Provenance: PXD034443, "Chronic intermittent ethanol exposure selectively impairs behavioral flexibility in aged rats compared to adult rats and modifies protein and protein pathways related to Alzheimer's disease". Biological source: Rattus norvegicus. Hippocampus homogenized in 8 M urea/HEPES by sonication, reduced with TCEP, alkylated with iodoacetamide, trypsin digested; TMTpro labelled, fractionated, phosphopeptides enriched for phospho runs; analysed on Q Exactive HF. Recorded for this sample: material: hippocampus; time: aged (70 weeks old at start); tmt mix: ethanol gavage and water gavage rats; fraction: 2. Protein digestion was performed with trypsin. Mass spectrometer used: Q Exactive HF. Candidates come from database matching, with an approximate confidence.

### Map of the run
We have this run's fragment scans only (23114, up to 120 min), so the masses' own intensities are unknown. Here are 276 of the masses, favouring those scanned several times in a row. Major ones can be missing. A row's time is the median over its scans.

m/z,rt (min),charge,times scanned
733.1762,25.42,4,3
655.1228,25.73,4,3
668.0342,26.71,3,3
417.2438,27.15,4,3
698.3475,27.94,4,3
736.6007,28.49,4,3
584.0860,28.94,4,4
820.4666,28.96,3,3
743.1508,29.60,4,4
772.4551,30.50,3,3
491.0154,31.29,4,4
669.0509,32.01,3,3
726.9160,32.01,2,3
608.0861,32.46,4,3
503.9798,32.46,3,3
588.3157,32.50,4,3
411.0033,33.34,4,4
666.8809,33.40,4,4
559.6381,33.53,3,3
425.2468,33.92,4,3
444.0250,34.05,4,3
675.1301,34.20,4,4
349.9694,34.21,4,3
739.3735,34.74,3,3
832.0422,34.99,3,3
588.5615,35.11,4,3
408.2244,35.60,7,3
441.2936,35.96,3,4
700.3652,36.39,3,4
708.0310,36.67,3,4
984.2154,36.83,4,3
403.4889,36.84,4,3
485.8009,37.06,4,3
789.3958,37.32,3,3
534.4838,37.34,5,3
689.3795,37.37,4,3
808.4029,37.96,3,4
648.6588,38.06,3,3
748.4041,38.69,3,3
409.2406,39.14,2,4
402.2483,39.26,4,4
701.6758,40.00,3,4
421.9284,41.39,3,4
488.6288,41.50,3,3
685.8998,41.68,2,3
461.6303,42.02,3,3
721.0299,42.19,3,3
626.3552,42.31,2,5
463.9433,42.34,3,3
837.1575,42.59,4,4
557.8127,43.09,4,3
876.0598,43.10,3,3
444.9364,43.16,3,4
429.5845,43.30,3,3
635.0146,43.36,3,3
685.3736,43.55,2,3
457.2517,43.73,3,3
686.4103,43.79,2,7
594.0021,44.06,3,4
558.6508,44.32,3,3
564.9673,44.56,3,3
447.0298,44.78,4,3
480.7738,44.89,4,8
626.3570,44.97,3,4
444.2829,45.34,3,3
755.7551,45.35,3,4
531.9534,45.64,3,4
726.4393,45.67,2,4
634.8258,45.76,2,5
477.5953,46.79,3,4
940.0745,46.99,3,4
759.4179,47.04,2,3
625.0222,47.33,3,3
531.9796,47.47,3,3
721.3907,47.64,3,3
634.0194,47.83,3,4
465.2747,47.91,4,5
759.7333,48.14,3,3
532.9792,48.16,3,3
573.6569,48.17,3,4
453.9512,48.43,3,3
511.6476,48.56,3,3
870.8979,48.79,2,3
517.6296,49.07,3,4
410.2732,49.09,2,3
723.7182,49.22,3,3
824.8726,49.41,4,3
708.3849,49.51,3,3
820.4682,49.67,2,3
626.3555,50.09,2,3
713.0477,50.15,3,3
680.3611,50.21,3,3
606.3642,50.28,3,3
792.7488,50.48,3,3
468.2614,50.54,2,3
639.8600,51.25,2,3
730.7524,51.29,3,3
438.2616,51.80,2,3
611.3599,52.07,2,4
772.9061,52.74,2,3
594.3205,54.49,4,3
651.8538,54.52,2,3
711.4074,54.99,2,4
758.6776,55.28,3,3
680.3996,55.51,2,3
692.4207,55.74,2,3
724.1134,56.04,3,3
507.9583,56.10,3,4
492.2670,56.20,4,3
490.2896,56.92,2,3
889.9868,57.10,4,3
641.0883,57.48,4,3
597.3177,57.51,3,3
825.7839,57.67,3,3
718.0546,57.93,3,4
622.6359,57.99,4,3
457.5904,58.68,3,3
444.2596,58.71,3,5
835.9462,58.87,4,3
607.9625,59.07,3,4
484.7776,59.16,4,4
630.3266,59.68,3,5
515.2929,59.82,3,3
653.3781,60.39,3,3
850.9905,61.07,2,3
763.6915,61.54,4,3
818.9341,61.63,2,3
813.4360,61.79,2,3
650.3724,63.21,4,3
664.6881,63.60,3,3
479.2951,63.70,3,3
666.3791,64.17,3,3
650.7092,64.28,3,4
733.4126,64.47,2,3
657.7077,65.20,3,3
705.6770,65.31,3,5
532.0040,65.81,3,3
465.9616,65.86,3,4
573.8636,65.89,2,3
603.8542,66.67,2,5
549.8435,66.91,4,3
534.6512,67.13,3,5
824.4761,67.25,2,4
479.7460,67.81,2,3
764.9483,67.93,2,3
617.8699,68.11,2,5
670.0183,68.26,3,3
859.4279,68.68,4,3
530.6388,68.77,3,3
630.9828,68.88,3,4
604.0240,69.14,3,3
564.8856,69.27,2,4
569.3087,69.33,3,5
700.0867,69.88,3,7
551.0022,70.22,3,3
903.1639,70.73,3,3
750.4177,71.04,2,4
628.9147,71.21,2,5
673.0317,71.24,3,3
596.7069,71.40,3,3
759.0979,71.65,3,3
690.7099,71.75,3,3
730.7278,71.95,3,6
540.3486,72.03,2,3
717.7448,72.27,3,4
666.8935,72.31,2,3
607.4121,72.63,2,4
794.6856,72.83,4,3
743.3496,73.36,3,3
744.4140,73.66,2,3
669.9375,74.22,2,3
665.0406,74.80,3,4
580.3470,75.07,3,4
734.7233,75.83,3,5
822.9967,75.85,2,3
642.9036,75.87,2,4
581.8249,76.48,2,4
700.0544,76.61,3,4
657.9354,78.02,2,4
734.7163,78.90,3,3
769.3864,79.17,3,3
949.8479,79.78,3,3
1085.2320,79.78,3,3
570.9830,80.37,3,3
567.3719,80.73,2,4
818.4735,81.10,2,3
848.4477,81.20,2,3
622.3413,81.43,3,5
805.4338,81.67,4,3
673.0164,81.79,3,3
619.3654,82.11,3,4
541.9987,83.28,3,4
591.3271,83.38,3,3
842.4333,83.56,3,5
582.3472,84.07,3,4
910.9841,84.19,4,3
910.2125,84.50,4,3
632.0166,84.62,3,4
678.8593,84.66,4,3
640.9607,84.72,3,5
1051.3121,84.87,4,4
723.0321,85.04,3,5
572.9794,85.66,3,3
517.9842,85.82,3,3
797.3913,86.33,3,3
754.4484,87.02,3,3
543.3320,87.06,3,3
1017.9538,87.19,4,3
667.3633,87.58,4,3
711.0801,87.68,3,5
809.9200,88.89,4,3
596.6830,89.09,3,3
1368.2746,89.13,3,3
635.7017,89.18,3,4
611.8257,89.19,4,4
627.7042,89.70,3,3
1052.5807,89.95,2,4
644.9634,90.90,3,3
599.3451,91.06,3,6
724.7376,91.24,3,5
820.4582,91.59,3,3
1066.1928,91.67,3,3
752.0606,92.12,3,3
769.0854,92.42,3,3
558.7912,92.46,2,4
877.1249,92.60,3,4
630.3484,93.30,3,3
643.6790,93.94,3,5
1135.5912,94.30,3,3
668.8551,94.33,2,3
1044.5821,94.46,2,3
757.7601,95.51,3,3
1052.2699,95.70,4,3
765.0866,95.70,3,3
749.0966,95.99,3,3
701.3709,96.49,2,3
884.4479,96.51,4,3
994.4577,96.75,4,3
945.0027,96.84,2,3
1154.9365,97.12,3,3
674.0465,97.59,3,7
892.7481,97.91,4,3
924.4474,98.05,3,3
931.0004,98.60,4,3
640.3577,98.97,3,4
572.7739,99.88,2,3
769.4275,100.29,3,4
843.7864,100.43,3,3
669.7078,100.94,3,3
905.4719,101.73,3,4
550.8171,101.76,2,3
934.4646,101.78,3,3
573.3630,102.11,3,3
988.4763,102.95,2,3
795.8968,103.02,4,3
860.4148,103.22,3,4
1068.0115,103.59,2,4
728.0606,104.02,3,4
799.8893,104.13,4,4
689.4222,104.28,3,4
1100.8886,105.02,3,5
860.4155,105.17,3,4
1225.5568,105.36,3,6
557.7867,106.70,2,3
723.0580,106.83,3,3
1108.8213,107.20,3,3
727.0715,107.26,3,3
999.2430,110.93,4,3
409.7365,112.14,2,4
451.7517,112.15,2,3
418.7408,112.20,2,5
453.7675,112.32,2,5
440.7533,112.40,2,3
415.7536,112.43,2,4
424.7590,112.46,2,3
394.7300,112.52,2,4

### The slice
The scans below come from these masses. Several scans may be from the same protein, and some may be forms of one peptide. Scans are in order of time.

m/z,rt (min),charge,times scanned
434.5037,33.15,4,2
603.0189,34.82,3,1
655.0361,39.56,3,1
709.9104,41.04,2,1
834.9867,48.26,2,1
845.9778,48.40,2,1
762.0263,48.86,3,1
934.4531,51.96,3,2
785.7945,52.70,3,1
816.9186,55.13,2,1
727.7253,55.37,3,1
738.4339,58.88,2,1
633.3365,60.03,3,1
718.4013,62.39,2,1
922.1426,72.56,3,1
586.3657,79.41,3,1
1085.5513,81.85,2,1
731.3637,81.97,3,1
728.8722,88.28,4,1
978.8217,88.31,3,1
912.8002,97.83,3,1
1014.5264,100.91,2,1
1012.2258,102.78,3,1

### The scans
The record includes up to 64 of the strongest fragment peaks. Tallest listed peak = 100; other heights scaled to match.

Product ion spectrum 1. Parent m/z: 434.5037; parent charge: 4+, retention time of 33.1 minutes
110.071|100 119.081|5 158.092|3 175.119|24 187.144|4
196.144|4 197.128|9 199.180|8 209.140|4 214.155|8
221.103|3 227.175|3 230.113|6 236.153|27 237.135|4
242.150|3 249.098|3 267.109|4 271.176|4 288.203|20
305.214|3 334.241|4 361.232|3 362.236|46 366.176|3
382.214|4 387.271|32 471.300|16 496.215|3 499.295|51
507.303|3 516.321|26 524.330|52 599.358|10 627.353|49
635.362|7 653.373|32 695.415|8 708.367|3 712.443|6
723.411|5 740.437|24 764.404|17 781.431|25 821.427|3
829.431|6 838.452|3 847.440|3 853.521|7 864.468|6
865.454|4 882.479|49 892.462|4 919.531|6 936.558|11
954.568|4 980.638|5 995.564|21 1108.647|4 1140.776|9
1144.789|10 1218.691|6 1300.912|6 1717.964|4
Rank 1: [TMTpro]-GHQLLTQEHVLR, 99%
From: Agrin (Agrn, P25304)
Fragment ions: immonium H = 110.07; y4 = 524.33; b2 = 499.30; y7 = 882.48; b3 = 627.35; b1 = 362.24; y5 = 653.37; y3 = 387.27; y6 = 781.43; y1 = 175.12; b4 = 740.44; y8 = 995.56; y2 = 288.20; y6-NH3 = 764.40; a2 = 471.30; b6-H2O = 936.56; a3 = 599.36; int(LL-CO) = 199.18; int(QL-CO) = 214.16; y5-H2O = 635.36; b5 = 853.52; y10-H2O = 1218.69; y7-H2O = 864.47; a4 = 712.44; int(TQ) = 230.11; b4-NH3 = 723.41; a1 = 334.24; int(HV) = 237.14; b6 = 954.57; int(HV-CO) = 209.14; y7-NH3 = 865.45; y6-H2O++ = 382.21; y9 = 1108.65; y2-NH3 = 271.18; int(EH) = 267.11; int(LL) = 227.18; int(QL) = 242.15; int(EH-H2O) = 249.10; int(TQEH) = 496.22; intact tag = 305.21; y1-NH3 = 158.09; y4-NH3 = 507.30; int(EHV) = 366.18

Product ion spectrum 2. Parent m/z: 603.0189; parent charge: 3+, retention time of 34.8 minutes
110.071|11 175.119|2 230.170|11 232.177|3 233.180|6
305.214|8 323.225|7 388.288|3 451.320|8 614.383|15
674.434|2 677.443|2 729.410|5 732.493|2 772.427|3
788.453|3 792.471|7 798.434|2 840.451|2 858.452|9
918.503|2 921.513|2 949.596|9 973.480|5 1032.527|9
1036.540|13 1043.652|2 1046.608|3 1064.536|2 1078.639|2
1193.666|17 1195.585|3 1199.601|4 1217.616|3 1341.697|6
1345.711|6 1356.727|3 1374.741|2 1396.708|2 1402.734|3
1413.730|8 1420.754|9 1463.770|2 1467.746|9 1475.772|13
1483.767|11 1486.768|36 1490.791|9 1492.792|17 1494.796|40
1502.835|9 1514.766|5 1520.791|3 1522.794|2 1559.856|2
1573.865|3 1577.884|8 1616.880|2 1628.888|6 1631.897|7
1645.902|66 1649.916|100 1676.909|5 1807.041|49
Rank 1: [TMTpro]-PK[TMTpro]DEDYK[TMTpro], 85%
From: Heterogeneous nuclear ribonucleoprotein U (Hnrnpu, Q6IMY8)
Fragment ions: parent = 1807.04; b5 = 1193.67; y2 = 614.38; y4 = 858.45; b3 = 949.60; y1 = 451.32; intact tag = 305.21; y3 = 729.41; y5 = 973.48; b6 = 1356.73; b4 = 1078.64

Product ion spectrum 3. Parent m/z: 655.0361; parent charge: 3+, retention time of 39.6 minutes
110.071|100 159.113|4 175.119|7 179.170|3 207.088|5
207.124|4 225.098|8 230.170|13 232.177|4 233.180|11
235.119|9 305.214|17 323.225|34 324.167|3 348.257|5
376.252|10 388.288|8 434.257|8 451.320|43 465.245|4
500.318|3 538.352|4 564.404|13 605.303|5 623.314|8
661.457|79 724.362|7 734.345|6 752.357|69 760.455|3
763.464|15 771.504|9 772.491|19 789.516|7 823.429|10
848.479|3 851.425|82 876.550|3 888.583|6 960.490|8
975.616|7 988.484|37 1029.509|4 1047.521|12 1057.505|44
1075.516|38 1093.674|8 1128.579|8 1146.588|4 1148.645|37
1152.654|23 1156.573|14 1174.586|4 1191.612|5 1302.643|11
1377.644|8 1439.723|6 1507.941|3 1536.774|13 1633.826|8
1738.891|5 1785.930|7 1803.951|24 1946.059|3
Rank 1: [TMTpro]-C[Carbamidomethyl]GTEVHSVQPLK[TMTpro], 99%
From: Peroxisome biogenesis factor 2 (Pex2, P24392)
Fragment ions: immonium H = 110.07; b5 = 851.43; y3 = 661.46; b4 = 752.36; b7-H2O = 1057.51; y1 = 451.32; b7 = 1075.52; b6 = 988.48; y4-NH3 = 772.49; intact tag = 305.21; b8-H2O = 1156.57; y2 = 564.40; a7 = 1047.52; b9 = 1302.64; a5 = 823.43; y4-H2O = 771.50; a6 = 960.49; int(HS) = 225.10; b3 = 623.31; a4 = 724.36; y6 = 975.62; y4 = 789.52; b4-H2O = 734.35; y5 = 888.58; b3-H2O = 605.30; int(HS-H2O) = 207.09; a8 = 1146.59; b8 = 1174.59; b1 = 465.25; int(VHS) = 324.17

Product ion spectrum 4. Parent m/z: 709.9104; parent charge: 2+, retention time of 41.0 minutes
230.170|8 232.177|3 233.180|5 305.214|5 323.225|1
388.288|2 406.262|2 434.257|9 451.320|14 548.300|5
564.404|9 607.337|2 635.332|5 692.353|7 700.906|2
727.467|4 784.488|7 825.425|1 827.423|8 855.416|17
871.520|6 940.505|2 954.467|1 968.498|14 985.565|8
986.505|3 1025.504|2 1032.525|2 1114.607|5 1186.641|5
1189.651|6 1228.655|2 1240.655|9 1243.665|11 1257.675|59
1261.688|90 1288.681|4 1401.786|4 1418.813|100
Rank 1: [TMTpro]-ENSGYLK[TMTpro], 99%
From: Mitochondrial import receptor subunit TOM70 (Tomm70, Q75Q39)
Fragment ions: parent = 1418.81; b5 = 855.42; b6 = 968.50; y1 = 451.32; y2 = 564.40; b1 = 434.26; y6 = 985.57; a5 = 827.42; y4 = 784.49; b4 = 692.35; y5 = 871.52; b2 = 548.30; b3 = 635.33; intact tag = 305.21; y3 = 727.47; a6 = 940.51; a1 = 406.26; parent-H2O++ = 700.91; a3 = 607.34

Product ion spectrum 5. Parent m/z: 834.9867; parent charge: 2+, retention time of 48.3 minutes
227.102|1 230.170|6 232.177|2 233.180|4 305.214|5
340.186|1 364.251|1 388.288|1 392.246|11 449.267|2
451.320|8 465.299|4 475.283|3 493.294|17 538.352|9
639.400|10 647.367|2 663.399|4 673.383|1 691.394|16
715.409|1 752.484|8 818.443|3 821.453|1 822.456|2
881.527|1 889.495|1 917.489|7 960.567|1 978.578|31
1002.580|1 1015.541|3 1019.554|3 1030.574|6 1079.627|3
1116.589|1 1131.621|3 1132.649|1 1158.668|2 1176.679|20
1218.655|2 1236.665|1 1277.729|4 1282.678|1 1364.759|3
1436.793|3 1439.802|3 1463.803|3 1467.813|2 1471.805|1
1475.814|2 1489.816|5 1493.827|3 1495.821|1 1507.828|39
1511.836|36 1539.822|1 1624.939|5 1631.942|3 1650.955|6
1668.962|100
Rank 1: [TMTpro]-STPTPELTSK[TMTpro], 99%
From: SH3-containing GRB2-like protein 3-interacting protein 1 (Sgip1, P0DJJ3)
Fragment ions: parent = 1668.96; y6 = 978.58; y8 = 1176.68; b2 = 493.29; b4 = 691.39; b1 = 392.25; y3 = 639.40; y2 = 538.35; y4 = 752.48; y1 = 451.32; b6 = 917.49; b7 = 1030.57; intact tag = 305.21; y9 = 1277.73; a4 = 663.40; a2 = 465.30; b2-H2O = 475.28; b8 = 1131.62; y7 = 1079.63; b9 = 1218.66; y8-H2O = 1158.67; y5 = 881.53; y6-H2O = 960.57; a1 = 364.25; b4-H2O = 673.38; a6 = 889.50; a7 = 1002.58; int(PEL) = 340.19

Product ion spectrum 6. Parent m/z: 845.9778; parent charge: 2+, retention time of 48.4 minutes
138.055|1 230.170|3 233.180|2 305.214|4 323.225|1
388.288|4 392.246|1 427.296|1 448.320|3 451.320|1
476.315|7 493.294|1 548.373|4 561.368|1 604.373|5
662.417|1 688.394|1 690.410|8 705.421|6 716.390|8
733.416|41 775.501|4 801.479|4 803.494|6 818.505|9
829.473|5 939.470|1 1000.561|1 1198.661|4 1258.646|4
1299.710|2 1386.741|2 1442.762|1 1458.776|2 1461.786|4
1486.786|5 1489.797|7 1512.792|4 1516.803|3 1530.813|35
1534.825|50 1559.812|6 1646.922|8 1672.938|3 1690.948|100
Rank 1: [TMTpro]-STPTPELTSK[TMTpro] with a sodium ion in place of a proton (+21.982 Da); the site is not settled, 40%
From: SH3-containing GRB2-like protein 3-interacting protein 1 (Sgip1, P0DJJ3), if the peptide is right
Fragment ions: parent = 1690.95; y8 = 1198.66; intact tag = 305.21; y9 = 1299.71; b6 = 939.47; y6 = 1000.56; b2 = 493.29; b1 = 392.25; y1 = 451.32

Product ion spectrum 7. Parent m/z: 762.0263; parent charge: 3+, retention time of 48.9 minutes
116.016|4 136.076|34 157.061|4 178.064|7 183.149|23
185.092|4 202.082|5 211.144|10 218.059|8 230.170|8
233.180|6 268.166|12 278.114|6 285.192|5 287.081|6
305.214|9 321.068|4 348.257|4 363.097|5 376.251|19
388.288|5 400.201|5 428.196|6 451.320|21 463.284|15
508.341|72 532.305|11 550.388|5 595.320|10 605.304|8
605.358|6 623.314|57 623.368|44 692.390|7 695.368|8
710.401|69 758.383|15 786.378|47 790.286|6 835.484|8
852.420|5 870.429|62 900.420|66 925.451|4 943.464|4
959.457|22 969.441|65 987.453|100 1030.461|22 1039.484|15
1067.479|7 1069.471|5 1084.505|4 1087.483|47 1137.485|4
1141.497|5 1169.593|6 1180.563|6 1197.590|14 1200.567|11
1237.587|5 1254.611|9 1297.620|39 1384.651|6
Rank 1: [TMTpro]-ASC[Carbamidomethyl]YNSPLGC[Carbamidomethyl]C[Carbamidomethyl]SDGK[TMTpro], 99%
From: Agrin (Agrn, P25304)
Fragment ions: b6 = 987.45; y2 = 508.34; y4 = 710.40; b5 = 900.42; b6-H2O = 969.44; y5 = 870.43; b3 = 623.31; b4 = 786.38; y7 = 1087.48; y3 = 623.37; y9 = 1297.62; immonium Y = 136.08; int(PL-CO) = 183.15; a6 = 959.46; y6 = 1030.46; y1 = 451.32; b1 = 376.25; b2 = 463.28; a4 = 758.38; b8 = 1197.59; int(PLG) = 268.17; y8 = 1200.57; int(PL) = 211.14; a3 = 595.32; intact tag = 305.21; b9 = 1254.61; int(GC[Carbamidomethyl]) = 218.06; b3-H2O = 605.30; b7-NH3 = 1067.48; y4-H2O = 692.39; a8 = 1169.59; b8-NH3 = 1180.56; int(PLGC[Carbamidomethyl]) = 428.20; int(YN) = 278.11; y10 = 1384.65; y3-H2O = 605.36; y5-H2O = 852.42; int(C[Carbamidomethyl]SD) = 363.10; y7-H2O = 1069.47; b9-NH3 = 1237.59; int(NS) = 202.08; b7 = 1084.51; int(SP) = 185.09; a1 = 348.26; int(C[Carbamidomethyl]C[Carbamidomethyl]) = 321.07

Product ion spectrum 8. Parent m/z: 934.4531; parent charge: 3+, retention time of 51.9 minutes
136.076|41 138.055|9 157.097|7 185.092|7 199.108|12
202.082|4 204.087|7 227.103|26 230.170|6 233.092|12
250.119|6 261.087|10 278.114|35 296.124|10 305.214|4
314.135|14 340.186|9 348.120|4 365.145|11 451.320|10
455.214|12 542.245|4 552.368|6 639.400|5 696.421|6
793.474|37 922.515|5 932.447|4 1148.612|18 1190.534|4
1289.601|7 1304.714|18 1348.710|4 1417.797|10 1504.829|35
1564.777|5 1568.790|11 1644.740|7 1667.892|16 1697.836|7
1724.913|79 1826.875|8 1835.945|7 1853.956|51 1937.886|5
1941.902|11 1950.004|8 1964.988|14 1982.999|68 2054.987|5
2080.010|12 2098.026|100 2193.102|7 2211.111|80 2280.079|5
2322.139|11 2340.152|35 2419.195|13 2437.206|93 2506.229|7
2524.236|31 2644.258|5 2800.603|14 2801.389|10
Rank 1: YNSPELDEEGYSIRPEEPGSTK[TMTpro], 99%
From: SH3-containing GRB2-like protein 3-interacting protein 1 (Sgip1, P0DJJ3)
Fragment ions: y16 = 2098.03; y19 = 2437.21; y17 = 2211.11; y13 = 1724.91; y15 = 1983.00; y14 = 1853.96; immonium Y = 136.08; y5 = 793.47; y18 = 2340.15; y11 = 1504.83; b2 = 278.11; y20 = 2524.24; int(PE) = 227.10; y8 = 1148.61; y9 = 1304.71; y12 = 1667.89; y15-H2O = 1964.99; int(SPE) = 314.14; y19-H2O = 2419.20; int(PE-CO) = 199.11; int(PELD) = 455.21; y16-H2O = 2080.01; y18-H2O = 2322.14; b3 = 365.15; int(SPE-H2O) = 296.12; y1 = 451.32; b2-NH3 = 261.09; y10 = 1417.80; int(PEL) = 340.19; y20-H2O = 2506.23; y17-H2O = 2193.10; int(SP) = 185.09; y14-H2O = 1835.95; int(SP-CO) = 157.10; y2 = 552.37; a2 = 250.12; y4 = 696.42; y6 = 922.52; y3 = 639.40; b3-NH3 = 348.12; int(NS) = 202.08; intact tag = 305.21

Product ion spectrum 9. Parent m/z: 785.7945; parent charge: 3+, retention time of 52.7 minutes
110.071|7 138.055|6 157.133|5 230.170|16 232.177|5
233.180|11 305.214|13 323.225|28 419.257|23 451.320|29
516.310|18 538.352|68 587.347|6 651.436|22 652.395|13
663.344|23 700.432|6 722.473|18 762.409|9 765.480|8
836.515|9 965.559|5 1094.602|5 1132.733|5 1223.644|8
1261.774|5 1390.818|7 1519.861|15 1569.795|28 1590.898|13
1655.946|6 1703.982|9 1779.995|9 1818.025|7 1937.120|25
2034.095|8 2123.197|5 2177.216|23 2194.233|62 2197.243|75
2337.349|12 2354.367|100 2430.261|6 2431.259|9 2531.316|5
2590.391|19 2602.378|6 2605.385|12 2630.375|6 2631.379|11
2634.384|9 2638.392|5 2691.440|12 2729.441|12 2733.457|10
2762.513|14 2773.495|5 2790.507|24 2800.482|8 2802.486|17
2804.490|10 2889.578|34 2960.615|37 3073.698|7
Rank 1: [TMTpro]-NPALK[TMTpro]EEEALNSK[TMTpro], 99%
From: CST complex subunit STN1 (Stn1, A0ABK0LU09)
Fragment ions: y2 = 538.35; y1 = 451.32; y12 = 1937.12; b1 = 419.26; b2 = 516.31; b8 = 1519.86; b9 = 1590.90; intact tag = 305.21; y3 = 652.40; b10 = 1703.98; y5 = 836.52; y8 = 1223.64; y4 = 765.48; b7 = 1390.82; b11 = 1818.03; y9 = 1655.95; b4 = 700.43; b3 = 587.35; b6 = 1261.77; b5 = 1132.73; y6 = 965.56; y7 = 1094.60

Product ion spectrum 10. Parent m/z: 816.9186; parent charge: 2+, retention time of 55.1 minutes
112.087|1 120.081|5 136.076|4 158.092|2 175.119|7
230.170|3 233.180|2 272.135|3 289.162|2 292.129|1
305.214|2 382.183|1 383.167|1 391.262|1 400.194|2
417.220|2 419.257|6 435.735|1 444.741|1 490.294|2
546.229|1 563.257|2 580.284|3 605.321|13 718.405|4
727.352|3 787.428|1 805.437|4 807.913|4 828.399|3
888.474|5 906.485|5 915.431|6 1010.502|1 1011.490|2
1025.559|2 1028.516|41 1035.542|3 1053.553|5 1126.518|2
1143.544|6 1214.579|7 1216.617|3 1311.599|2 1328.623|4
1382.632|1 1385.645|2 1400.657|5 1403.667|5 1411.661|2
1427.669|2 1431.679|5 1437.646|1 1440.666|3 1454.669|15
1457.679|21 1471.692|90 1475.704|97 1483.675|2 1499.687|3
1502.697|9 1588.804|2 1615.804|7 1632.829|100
Rank 1: [TMTpro]-NADLSTFYQNR, 99%
From: Mitochondrial import receptor subunit TOM70 (Tomm70, Q75Q39)
Fragment ions: parent = 1632.83; y8 = 1028.52; b3 = 605.32; y10 = 1214.58; y1 = 175.12; y7 = 915.43; b1 = 419.26; y9 = 1143.54; b6-H2O = 888.47; b6 = 906.49; immonium F = 120.08; b7 = 1053.55; b4 = 718.41; b5 = 805.44; parent-H2O++ = 807.91; immonium Y = 136.08; y2-NH3 = 272.14; y5 = 727.35; b7-H2O = 1035.54; y6 = 828.40; y4 = 580.28; b8 = 1216.62; b2 = 490.29; y3-NH3 = 400.19; intact tag = 305.21; y3 = 417.22; y8-NH3 = 1011.49; y4-NH3 = 563.26; y2 = 289.16; a7 = 1025.56; y1-NH3 = 158.09; y9-NH3 = 1126.52; b5-H2O = 787.43; a1 = 391.26; y8-H2O = 1010.50; immonium R-NH3 = 112.09

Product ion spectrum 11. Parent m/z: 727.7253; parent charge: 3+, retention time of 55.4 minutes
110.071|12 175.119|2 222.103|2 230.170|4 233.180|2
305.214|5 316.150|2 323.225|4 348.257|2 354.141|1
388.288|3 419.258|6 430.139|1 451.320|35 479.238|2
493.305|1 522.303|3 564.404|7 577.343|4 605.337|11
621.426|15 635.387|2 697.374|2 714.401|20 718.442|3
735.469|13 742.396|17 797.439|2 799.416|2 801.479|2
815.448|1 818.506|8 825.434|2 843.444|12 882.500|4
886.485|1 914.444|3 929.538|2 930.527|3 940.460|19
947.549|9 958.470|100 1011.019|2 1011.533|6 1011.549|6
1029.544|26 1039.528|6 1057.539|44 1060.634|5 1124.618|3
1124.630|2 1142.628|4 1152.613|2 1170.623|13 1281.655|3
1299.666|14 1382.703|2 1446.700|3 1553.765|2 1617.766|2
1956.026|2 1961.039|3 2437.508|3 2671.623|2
Rank 1: [TMTpro]-NWHTDVIEM[Oxidation]NGIK[TMTpro], 99%
From: Active breakpoint cluster region-related protein (Abr, A0A0G2JTR4)
Fragment ions: b5 = 958.47; b6 = 1057.54; y1 = 451.32; a6 = 1029.54; a3 = 714.40; b5-H2O = 940.46; b3 = 742.40; y3 = 621.43; b8 = 1299.67; b7 = 1170.62; y4 = 735.47; immonium H = 110.07; b4 = 843.44; b2 = 605.34; y6-CH4SO = 947.55; y5-CH4SO = 818.51; y2 = 564.40; b1 = 419.26; b6-H2O = 1039.53; y6 = 1011.55; intact tag = 305.21; y7-CH4SO = 1060.63; a2 = 577.34; a7 = 1142.63; y5 = 882.50; y4-NH3 = 718.44; b8-H2O = 1281.66; b9 = 1446.70; y7 = 1124.63; b9-CH4SO = 1382.70; b7-H2O = 1152.61; b11-CH4SO = 1553.77; b4-H2O = 825.43; int(TDV) = 316.15; b11 = 1617.77; int(HTD) = 354.14; a4 = 815.45

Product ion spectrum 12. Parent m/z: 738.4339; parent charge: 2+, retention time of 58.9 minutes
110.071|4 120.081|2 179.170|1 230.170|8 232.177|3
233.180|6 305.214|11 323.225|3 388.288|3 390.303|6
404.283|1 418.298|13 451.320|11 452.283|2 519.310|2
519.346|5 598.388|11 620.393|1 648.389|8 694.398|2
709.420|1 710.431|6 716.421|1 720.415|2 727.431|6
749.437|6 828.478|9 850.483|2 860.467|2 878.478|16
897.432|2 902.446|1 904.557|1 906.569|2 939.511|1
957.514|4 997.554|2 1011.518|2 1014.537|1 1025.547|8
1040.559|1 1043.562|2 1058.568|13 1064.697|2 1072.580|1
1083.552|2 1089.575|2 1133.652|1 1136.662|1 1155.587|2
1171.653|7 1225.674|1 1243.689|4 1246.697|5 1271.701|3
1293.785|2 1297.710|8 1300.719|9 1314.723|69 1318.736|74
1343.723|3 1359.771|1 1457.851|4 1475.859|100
Rank 1: [TMTpro]-LTETEFK[TMTpro], 99%
From: Melanoma inhibitory activity protein 2 (Mia2, A0A8I5ZSK4)
Fragment ions: parent = 1475.86; b5 = 878.48; y6 = 1058.57; b1 = 418.30; y2 = 598.39; y1 = 451.32; intact tag = 305.21; y4 = 828.48; b3 = 648.39; b6 = 1025.55; b4 = 749.44; y3 = 727.43; a1 = 390.30; b2 = 519.35; y5 = 957.51; a5 = 850.48; a6 = 997.55; b5-H2O = 860.47; immonium F = 120.08; a3 = 620.39; y5-H2O = 939.51; y6-H2O = 1040.56; y3-H2O = 709.42

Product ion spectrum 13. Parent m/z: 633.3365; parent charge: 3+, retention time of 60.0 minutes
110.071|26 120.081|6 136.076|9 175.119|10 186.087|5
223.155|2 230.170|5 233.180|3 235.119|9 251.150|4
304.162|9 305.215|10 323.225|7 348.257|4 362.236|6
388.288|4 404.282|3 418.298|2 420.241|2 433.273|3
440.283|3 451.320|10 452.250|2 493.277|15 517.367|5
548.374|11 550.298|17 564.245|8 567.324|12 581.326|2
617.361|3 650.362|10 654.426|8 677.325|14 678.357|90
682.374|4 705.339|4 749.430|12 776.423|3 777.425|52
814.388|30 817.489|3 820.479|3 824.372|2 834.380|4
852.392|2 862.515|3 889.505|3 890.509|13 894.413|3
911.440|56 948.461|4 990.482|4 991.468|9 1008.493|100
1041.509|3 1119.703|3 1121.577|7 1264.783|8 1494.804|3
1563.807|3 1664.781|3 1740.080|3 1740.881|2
Rank 1: [TMTpro]-GMGQVLPPHLMEER, 99%
From: Focal adhesion kinase 1 (Ptk2, O35346)
Fragment ions: y8 = 1008.49; b4 = 678.36; y7 = 911.44; b5 = 777.43; y6 = 814.39; immonium H = 110.07; b3 = 550.30; b2 = 493.28; y5 = 677.33; b6 = 890.51; a5 = 749.43; a4 = 650.36; y1 = 175.12; intact tag = 305.22; y8-NH3 = 991.47; int(PH) = 235.12; y2 = 304.16; y4 = 564.25; y9 = 1121.58; b1 = 362.24; int(GQ) = 186.09; int(PPHLME) = 705.34; int(HL) = 251.15; y8-H2O = 990.48; y7-NH3 = 894.41; a6 = 862.52; int(HL-CO) = 223.16

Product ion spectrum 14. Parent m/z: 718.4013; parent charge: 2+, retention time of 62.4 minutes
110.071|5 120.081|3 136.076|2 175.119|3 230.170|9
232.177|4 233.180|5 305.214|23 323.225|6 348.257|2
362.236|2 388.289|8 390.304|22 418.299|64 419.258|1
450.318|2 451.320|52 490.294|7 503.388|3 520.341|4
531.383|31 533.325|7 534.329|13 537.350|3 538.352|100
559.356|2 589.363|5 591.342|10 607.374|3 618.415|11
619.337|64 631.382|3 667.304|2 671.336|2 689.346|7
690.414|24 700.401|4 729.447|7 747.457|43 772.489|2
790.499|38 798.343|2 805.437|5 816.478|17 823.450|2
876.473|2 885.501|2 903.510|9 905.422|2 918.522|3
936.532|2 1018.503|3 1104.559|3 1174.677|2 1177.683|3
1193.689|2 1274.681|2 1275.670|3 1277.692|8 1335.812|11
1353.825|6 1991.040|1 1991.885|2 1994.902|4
Rank 1: [TMTpro]-IISEC[Trioxidation]SK[TMTpro], 85%
From: Mitochondrial import receptor subunit TOM70 (Tomm70, Q75Q39)
Fragment ions: y2 = 538.35; b1 = 418.30; y1 = 451.32; b4 = 747.46; b2 = 531.38; intact tag = 305.21; a1 = 390.30; b3 = 618.42; y3 = 689.35; b4-H2O = 729.45; y2-H2O = 520.34; y6 = 1018.50; a2 = 503.39; y5 = 905.42; y3-H2O = 671.34

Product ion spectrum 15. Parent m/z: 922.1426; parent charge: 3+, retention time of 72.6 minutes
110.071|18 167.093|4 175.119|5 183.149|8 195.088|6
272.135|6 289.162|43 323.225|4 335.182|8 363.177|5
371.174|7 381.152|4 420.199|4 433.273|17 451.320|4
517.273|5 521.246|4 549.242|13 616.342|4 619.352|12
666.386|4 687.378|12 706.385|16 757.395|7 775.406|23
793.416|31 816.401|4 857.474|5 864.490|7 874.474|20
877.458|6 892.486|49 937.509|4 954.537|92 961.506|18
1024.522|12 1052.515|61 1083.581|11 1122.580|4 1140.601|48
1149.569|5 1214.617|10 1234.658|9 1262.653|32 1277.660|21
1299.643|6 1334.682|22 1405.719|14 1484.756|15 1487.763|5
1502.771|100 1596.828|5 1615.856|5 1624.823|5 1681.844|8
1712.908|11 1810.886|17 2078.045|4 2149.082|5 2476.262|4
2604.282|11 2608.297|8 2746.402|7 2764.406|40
Rank 1: [TMTpro]-QWSSVC[Carbamidomethyl]PLPAGHGEPGIAVLDNR, 99%
From: Kelch-like protein 22 (Klhl22, D3ZZC3)
Fragment ions: y15 = 1502.77; y9 = 954.54; b6 = 1052.52; b5 = 892.49; y11 = 1140.60; y2 = 289.16; parent = 2764.41; b8 = 1262.65; b4 = 793.42; b4-H2O = 775.41; y13 = 1334.68; y12 = 1277.66; b5-H2O = 874.47; immonium H = 110.07; b1 = 433.27; b14 = 1810.89; b3 = 706.39; y15-H2O = 1484.76; y14 = 1405.72; int(PAGHGE) = 549.24; b2 = 619.35; a6 = 1024.52; y6 = 687.38; y17 = 1712.91; y10 = 1083.58; a8 = 1234.66; b13 = 1681.84; a5 = 864.49; int(C[Carbamidomethyl]PL) = 371.17; int(GH) = 195.09; y2-NH3 = 272.14; b12 = 1624.82; y1 = 175.12; b7 = 1149.57; y16 = 1615.86; y4 = 517.27; b18 = 2149.08; int(PAGH) = 363.18; a12 = 1596.83; b11 = 1487.76; int(GH-CO) = 167.09; int(PAGHG) = 420.20; y9-NH3 = 937.51; y11-H2O = 1122.58; b21 = 2476.26; y5 = 616.34; b17 = 2078.05; int(GHGE) = 381.15

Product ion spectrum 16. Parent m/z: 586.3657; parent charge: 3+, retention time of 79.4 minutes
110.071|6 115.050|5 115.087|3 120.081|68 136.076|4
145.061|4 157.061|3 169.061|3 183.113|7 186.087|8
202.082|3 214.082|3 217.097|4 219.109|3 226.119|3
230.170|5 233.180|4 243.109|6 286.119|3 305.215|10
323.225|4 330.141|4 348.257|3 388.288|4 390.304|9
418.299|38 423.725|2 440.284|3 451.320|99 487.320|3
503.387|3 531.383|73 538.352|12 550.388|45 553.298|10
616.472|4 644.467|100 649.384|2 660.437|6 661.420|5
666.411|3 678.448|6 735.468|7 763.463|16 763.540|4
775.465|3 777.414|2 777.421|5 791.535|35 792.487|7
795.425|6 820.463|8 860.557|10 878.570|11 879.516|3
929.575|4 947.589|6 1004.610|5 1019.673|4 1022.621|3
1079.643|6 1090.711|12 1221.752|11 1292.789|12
Rank 1: [TMTpro]-IIIFSSGGQVK[TMTpro], 99%
From: E3 ubiquitin-protein ligase TTC3 (Ttc3, D3ZSP7)
Fragment ions: b3 = 644.47; y1 = 451.32; b2 = 531.38; immonium F = 120.08; y2 = 550.39; b1 = 418.30; b4 = 791.54; b5 = 878.57; b5-H2O = 860.56; intact tag = 305.22; a1 = 390.30; int(GQ) = 186.09; y4 = 735.47; y5 = 792.49; b8 = 1079.64; b6-H2O = 947.59; int(GGQ) = 243.11; y3 = 678.45; y3-H2O = 660.44; int(GG) = 115.05; y3-NH3 = 661.42; b7-H2O = 1004.61; a3 = 616.47; a4 = 763.54; int(SGGQ) = 330.14; int(SG) = 145.06; b7 = 1022.62; a2 = 503.39; y5-NH3 = 775.47; y6 = 879.52; int(SGG) = 202.08

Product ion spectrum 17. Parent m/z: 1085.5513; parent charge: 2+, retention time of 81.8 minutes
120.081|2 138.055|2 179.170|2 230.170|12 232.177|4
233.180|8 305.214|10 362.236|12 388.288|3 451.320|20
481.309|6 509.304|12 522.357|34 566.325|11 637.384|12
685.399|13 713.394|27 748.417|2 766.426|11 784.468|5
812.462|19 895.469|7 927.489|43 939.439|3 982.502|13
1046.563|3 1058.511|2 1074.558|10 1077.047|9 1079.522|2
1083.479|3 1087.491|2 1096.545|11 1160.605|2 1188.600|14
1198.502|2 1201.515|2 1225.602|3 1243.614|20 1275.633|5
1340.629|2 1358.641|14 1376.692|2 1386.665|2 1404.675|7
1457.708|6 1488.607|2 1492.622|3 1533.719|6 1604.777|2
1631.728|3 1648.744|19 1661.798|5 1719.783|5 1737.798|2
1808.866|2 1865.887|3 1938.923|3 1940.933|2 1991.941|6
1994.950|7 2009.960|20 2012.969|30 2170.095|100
Rank 1: [TMTpro]-GFGFVDFNSEEDAK[TMTpro], 99%
From: Nucleolin (Ncl, P13383)
Fragment ions: parent = 2170.10; b6 = 927.49; y2 = 522.36; b4 = 713.39; y8 = 1243.61; y1 = 451.32; b5 = 812.46; b12 = 1648.74; y9 = 1358.64; b8 = 1188.60; y6 = 982.50; a4 = 685.40; y3 = 637.38; b2 = 509.30; b1 = 362.24; y4 = 766.43; b3 = 566.33; y7 = 1096.55; b7 = 1074.56; intact tag = 305.21; parent-NH3++ = 1077.05; b10 = 1404.68; y5 = 895.47; y10 = 1457.71; b11 = 1533.72; a2 = 481.31; a5 = 784.47; b13 = 1719.78; b9 = 1275.63; y12 = 1661.80; a7 = 1046.56; b12-NH3 = 1631.73; y8-H2O = 1225.60; immonium F = 120.08; y4-H2O = 748.42; y7-NH3 = 1079.52; y11 = 1604.78; y13 = 1808.87; a8 = 1160.61; y9-H2O = 1340.63; b10-H2O = 1386.67

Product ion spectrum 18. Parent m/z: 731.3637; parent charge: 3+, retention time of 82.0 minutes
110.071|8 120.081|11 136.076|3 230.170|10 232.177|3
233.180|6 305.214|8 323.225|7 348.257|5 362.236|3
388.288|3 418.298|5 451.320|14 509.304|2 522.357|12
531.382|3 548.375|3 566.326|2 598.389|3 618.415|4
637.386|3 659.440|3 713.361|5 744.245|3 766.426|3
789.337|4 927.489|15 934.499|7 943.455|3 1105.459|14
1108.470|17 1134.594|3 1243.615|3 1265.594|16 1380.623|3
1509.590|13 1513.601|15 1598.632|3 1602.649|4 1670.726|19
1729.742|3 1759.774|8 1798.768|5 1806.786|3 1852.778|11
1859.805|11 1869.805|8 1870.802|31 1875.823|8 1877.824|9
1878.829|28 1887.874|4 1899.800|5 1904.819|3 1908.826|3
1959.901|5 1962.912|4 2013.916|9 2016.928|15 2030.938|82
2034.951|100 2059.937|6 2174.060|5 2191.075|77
Rank 1: [TMTpro]-GFGFVDFNSEEDAK[TMTpro] plus a sodium ion in place of a proton (+21.982 Da), site not determined, 40%
From: Nucleolin (Ncl, P13383), if the peptide is right
Fragment ions: b12 = 1670.73; y1 = 451.32; y2 = 522.36; immonium F = 120.08; intact tag = 305.21; y9 = 1380.62; y8 = 1243.62; b1 = 362.24; y4 = 766.43; y3 = 637.39; b3 = 566.33; b2 = 509.30

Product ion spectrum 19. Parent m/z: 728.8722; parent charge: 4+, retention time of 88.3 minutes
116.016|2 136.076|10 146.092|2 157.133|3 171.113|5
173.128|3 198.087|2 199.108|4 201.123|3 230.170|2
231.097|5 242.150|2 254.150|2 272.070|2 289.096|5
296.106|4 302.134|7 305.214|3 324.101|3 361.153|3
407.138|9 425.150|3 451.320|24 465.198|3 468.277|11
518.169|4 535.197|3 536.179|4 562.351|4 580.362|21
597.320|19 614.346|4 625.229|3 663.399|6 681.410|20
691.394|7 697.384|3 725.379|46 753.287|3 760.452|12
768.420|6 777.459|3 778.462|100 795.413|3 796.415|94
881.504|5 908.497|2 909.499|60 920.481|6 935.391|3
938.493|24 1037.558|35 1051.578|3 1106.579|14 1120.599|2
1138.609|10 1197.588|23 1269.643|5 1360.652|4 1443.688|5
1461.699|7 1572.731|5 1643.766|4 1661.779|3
Rank 1: [TMTpro]-YEQAIQC[Carbamidomethyl]YTEAISLC[Carbamidomethyl]PTEK[TMTpro], 99%
From: Mitochondrial import receptor subunit TOM70 (Tomm70, Q75Q39)
Fragment ions: y4 = 778.46; b4 = 796.42; b5 = 909.50; b3 = 725.38; b6 = 1037.56; y5 = 938.49; y1 = 451.32; b7 = 1197.59; y2 = 580.36; y3 = 681.41; b2 = 597.32; y4-H2O = 760.45; b1 = 468.28; immonium Y = 136.08; y7 = 1138.61; int(C[Carbamidomethyl]YT-H2O) = 407.14; b9 = 1461.70; int(TEA) = 302.13; y5-H2O = 920.48; y3-H2O = 663.40; a4 = 768.42; b9-H2O = 1443.69; b10-H2O = 1572.73; int(QC[Carbamidomethyl]) = 289.10; int(PT-CO) = 171.11; a5 = 881.50; int(TE) = 231.10; b8 = 1360.65; y2-H2O = 562.35; int(PT) = 199.11; b11-H2O = 1643.77; int(C[Carbamidomethyl]Y-CO) = 296.11; int(C[Carbamidomethyl]Y) = 324.10; y6 = 1051.58; int(C[Carbamidomethyl]YT) = 425.15; b11 = 1661.78; int(YTEA) = 465.20; int(IS-CO) = 173.13; intact tag = 305.21; int(SLC[Carbamidomethyl]) = 361.15; int(IS) = 201.12; a3 = 697.38; int(IQ) = 242.15; y7-H2O = 1120.60

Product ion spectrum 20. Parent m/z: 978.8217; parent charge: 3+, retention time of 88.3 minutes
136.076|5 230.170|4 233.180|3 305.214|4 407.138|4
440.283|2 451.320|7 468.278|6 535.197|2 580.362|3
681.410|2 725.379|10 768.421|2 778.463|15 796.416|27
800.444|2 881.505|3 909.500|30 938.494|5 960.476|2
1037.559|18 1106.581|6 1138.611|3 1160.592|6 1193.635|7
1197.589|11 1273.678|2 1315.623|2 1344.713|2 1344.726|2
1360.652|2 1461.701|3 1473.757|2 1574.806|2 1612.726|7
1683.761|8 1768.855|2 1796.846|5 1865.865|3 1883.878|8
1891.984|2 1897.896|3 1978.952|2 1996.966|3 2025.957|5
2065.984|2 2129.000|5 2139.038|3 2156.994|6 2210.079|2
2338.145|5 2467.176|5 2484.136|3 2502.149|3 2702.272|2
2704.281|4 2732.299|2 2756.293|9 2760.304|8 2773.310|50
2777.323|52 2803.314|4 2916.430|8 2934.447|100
Against scan 19, the neutral mass is about 21.98 Da heavier. The peaks in common include that scan's b8, b9, y1, y2, y3, y4, y5 and y7. Moved by the same mass: scan 19's b11 to 1683.76.
Rank 1: [TMTpro]-YEQAIQC[Carbamidomethyl]YTEAISLC[Carbamidomethyl]PTEK[TMTpro] with a sodium ion in place of a proton (+21.982 Da); the site is not settled, 90%
From: Mitochondrial import receptor subunit TOM70 (Tomm70, Q75Q39)
Fragment ions: parent = 2934.45; b5 = 909.50; b4 = 796.42; b6 = 1037.56; y4 = 778.46; b7 = 1197.59; b3 = 725.38; b13 = 1883.88; b11 = 1683.76; y1 = 451.32; b10 = 1612.73; b15 = 2156.99; b1 = 468.28; a15 = 2129.00; y5 = 938.49; b12 = 1796.85; y18 = 2467.18; immonium Y = 136.08; y14 = 2025.96; y17 = 2338.15; intact tag = 305.21; b18 = 2484.14; y13 = 1897.90; b13-H2O = 1865.87; b14 = 1996.97; b9 = 1461.70; y7 = 1138.61; y15 = 2139.04; y2 = 580.36; a5 = 881.51; b14-H2O = 1978.95; y16 = 2210.08; b8 = 1360.65; a1 = 440.28; y11 = 1574.81; a4 = 768.42; y10 = 1473.76; y3 = 681.41; a12 = 1768.86

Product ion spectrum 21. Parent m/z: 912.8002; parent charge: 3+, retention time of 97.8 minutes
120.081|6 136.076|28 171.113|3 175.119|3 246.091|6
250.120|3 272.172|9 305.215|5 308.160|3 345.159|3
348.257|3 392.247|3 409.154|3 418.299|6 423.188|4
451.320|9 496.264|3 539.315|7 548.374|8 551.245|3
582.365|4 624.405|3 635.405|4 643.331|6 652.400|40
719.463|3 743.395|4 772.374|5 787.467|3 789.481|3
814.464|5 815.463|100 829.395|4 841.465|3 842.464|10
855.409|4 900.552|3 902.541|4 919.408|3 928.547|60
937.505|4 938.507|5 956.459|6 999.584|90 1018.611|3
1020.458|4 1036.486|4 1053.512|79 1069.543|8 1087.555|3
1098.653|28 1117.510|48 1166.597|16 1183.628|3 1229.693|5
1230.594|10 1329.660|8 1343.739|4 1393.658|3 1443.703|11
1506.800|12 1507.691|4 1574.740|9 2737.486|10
Rank 1: [TMTpro]-SFIYIAVMNYLPTM[Oxidation]EFSHPR, 99%
From: 5'-3' exonuclease PLD3 (Pld3, Q5FVH2)
Fragment ions: b4 = 815.46; b6 = 999.58; y9-CH4SO = 1053.51; b5 = 928.55; y9 = 1117.51; b3 = 652.40; immonium Y = 136.08; b7 = 1098.65; y10-CH4SO = 1166.60; b10 = 1506.80; y12-CH4SO = 1443.70; y10 = 1230.59; y2 = 272.17; y13-CH4SO = 1574.74; y11-CH4SO = 1329.66; b2 = 539.32; y5 = 643.33; y8-CH4SO = 956.46; int(MN) = 246.09; immonium F = 120.08; b8 = 1229.69; y6 = 772.37; intact tag = 305.22; y8 = 1020.46; y7-CH4SO = 855.41; y12 = 1507.69; b9 = 1343.74; int(MNY) = 409.15; y4 = 496.26; y1 = 175.12; a5 = 900.55; y11 = 1393.66; y7 = 919.41; b1 = 392.25; a3 = 624.41; int(VMN) = 345.16; int(AV) = 171.11; a4 = 787.47

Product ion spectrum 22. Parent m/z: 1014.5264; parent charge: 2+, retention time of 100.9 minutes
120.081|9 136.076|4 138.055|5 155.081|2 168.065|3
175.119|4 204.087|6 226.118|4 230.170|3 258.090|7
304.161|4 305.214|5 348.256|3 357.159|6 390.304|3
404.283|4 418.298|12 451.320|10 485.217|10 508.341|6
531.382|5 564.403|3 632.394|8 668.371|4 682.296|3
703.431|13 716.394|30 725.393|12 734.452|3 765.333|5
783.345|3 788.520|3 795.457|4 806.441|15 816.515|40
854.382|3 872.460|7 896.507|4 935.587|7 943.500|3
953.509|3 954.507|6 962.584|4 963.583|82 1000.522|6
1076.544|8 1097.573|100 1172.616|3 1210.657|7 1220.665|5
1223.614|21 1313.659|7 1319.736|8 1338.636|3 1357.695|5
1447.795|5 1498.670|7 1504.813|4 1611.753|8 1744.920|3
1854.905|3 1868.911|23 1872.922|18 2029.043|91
Rank 1: [TMTpro]-LIC[Carbamidomethyl]DFPFDGLLEER, 90%
From: VPS39 subunit of HOPS complex (Vps39, A0A0G2KA50)
Fragment ions: y6 = 716.39; b4 = 806.44; b1 = 418.30; immonium F = 120.08; b2 = 531.38; intact tag = 305.21; y2 = 304.16; y1 = 175.12; a1 = 390.30; b5 = 953.51

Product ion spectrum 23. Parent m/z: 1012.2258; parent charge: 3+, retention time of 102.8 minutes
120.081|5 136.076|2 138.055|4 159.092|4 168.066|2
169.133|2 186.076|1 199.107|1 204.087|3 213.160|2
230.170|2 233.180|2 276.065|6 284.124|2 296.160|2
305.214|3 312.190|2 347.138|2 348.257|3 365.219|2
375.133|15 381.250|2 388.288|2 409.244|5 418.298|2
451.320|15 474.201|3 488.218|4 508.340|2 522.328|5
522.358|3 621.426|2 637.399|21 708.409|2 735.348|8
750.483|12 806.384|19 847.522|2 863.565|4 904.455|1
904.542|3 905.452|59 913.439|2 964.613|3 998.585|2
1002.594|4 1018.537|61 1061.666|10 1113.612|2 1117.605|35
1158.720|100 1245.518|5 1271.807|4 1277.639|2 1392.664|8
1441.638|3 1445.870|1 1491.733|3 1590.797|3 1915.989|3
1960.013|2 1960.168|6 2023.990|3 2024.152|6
Rank 1: unassigned

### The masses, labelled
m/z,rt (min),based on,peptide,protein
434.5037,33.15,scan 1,[TMTpro]-GHQLLTQEHVLR,Agrn
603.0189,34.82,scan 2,[TMTpro]-PK[TMTpro]DEDYK[TMTpro],Hnrnpu
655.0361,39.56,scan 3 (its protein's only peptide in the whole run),[TMTpro]-C[Carbamidomethyl]GTEVHSVQPLK[TMTpro],Pex2 (rests on one peptide)
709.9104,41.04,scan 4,[TMTpro]-ENSGYLK[TMTpro],Tomm70
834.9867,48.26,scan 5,[TMTpro]-STPTPELTSK[TMTpro],Sgip1
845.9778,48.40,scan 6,"[TMTpro]-STPTPELTSK[TMTpro], carrying a sodium ion in place of a proton (+21.982 Da) at an undetermined site (only a guess)","Sgip1, if the peptide is right"
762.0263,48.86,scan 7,[TMTpro]-ASC[Carbamidomethyl]YNSPLGC[Carbamidomethyl]C[Carbamidomethyl]SDGK[TMTpro],Agrn
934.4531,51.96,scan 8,YNSPELDEEGYSIRPEEPGSTK[TMTpro],Sgip1
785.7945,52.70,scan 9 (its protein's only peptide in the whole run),[TMTpro]-NPALK[TMTpro]EEEALNSK[TMTpro],Stn1 (rests on one peptide)
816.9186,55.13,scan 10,[TMTpro]-NADLSTFYQNR,Tomm70
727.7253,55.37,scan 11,[TMTpro]-NWHTDVIEM[Oxidation]NGIK[TMTpro],Abr
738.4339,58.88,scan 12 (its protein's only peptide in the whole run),[TMTpro]-LTETEFK[TMTpro],Mia2 (rests on one peptide)
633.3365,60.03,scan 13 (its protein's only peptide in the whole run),[TMTpro]-GMGQVLPPHLMEER,Ptk2 (rests on one peptide)
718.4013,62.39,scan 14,[TMTpro]-IISEC[Trioxidation]SK[TMTpro],Tomm70
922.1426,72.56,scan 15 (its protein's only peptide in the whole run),[TMTpro]-QWSSVC[Carbamidomethyl]PLPAGHGEPGIAVLDNR,Klhl22 (rests on one peptide)
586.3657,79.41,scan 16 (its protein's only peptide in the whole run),[TMTpro]-IIIFSSGGQVK[TMTpro],Ttc3 (rests on one peptide)
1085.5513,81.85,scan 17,[TMTpro]-GFGFVDFNSEEDAK[TMTpro],Ncl
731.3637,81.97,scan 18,[TMTpro]-GFGFVDFNSEEDAK[TMTpro] + a sodium ion in place of a proton (+21.982 Da) (site open) (only a guess),"Ncl, if the peptide is right"
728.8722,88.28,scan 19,[TMTpro]-YEQAIQC[Carbamidomethyl]YTEAISLC[Carbamidomethyl]PTEK[TMTpro],Tomm70
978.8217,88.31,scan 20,"[TMTpro]-YEQAIQC[Carbamidomethyl]YTEAISLC[Carbamidomethyl]PTEK[TMTpro] and a sodium ion in place of a proton (+21.982 Da), position not fixed by the fragments",Tomm70
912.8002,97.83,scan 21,[TMTpro]-SFIYIAVMNYLPTM[Oxidation]EFSHPR,Pld3
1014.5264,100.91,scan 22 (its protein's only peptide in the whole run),[TMTpro]-LIC[Carbamidomethyl]DFPFDGLLEER,Vps39 (rests on one peptide)
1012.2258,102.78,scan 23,unassigned,-

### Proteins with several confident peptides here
- Scans 1 and 7: 2 peptides of Agrin (Agrn, P25304). These scans cover residues 996-1010 and 1690-1701 of its 1959 residues.
- Scans 4, 10, 14, 19 and 20: 4 peptides of Mitochondrial import receptor subunit TOM70 (Tomm70, Q75Q39). These scans cover residues 132-161, 296-302 and 315-321 of its 610 residues.
- Scans 5 and 8: 2 peptides of SH3-containing GRB2-like protein 3-interacting protein 1 (Sgip1, P0DJJ3). These scans cover residues 76-97 and 179-188 of its 827 residues. Scan 6 may belong here too.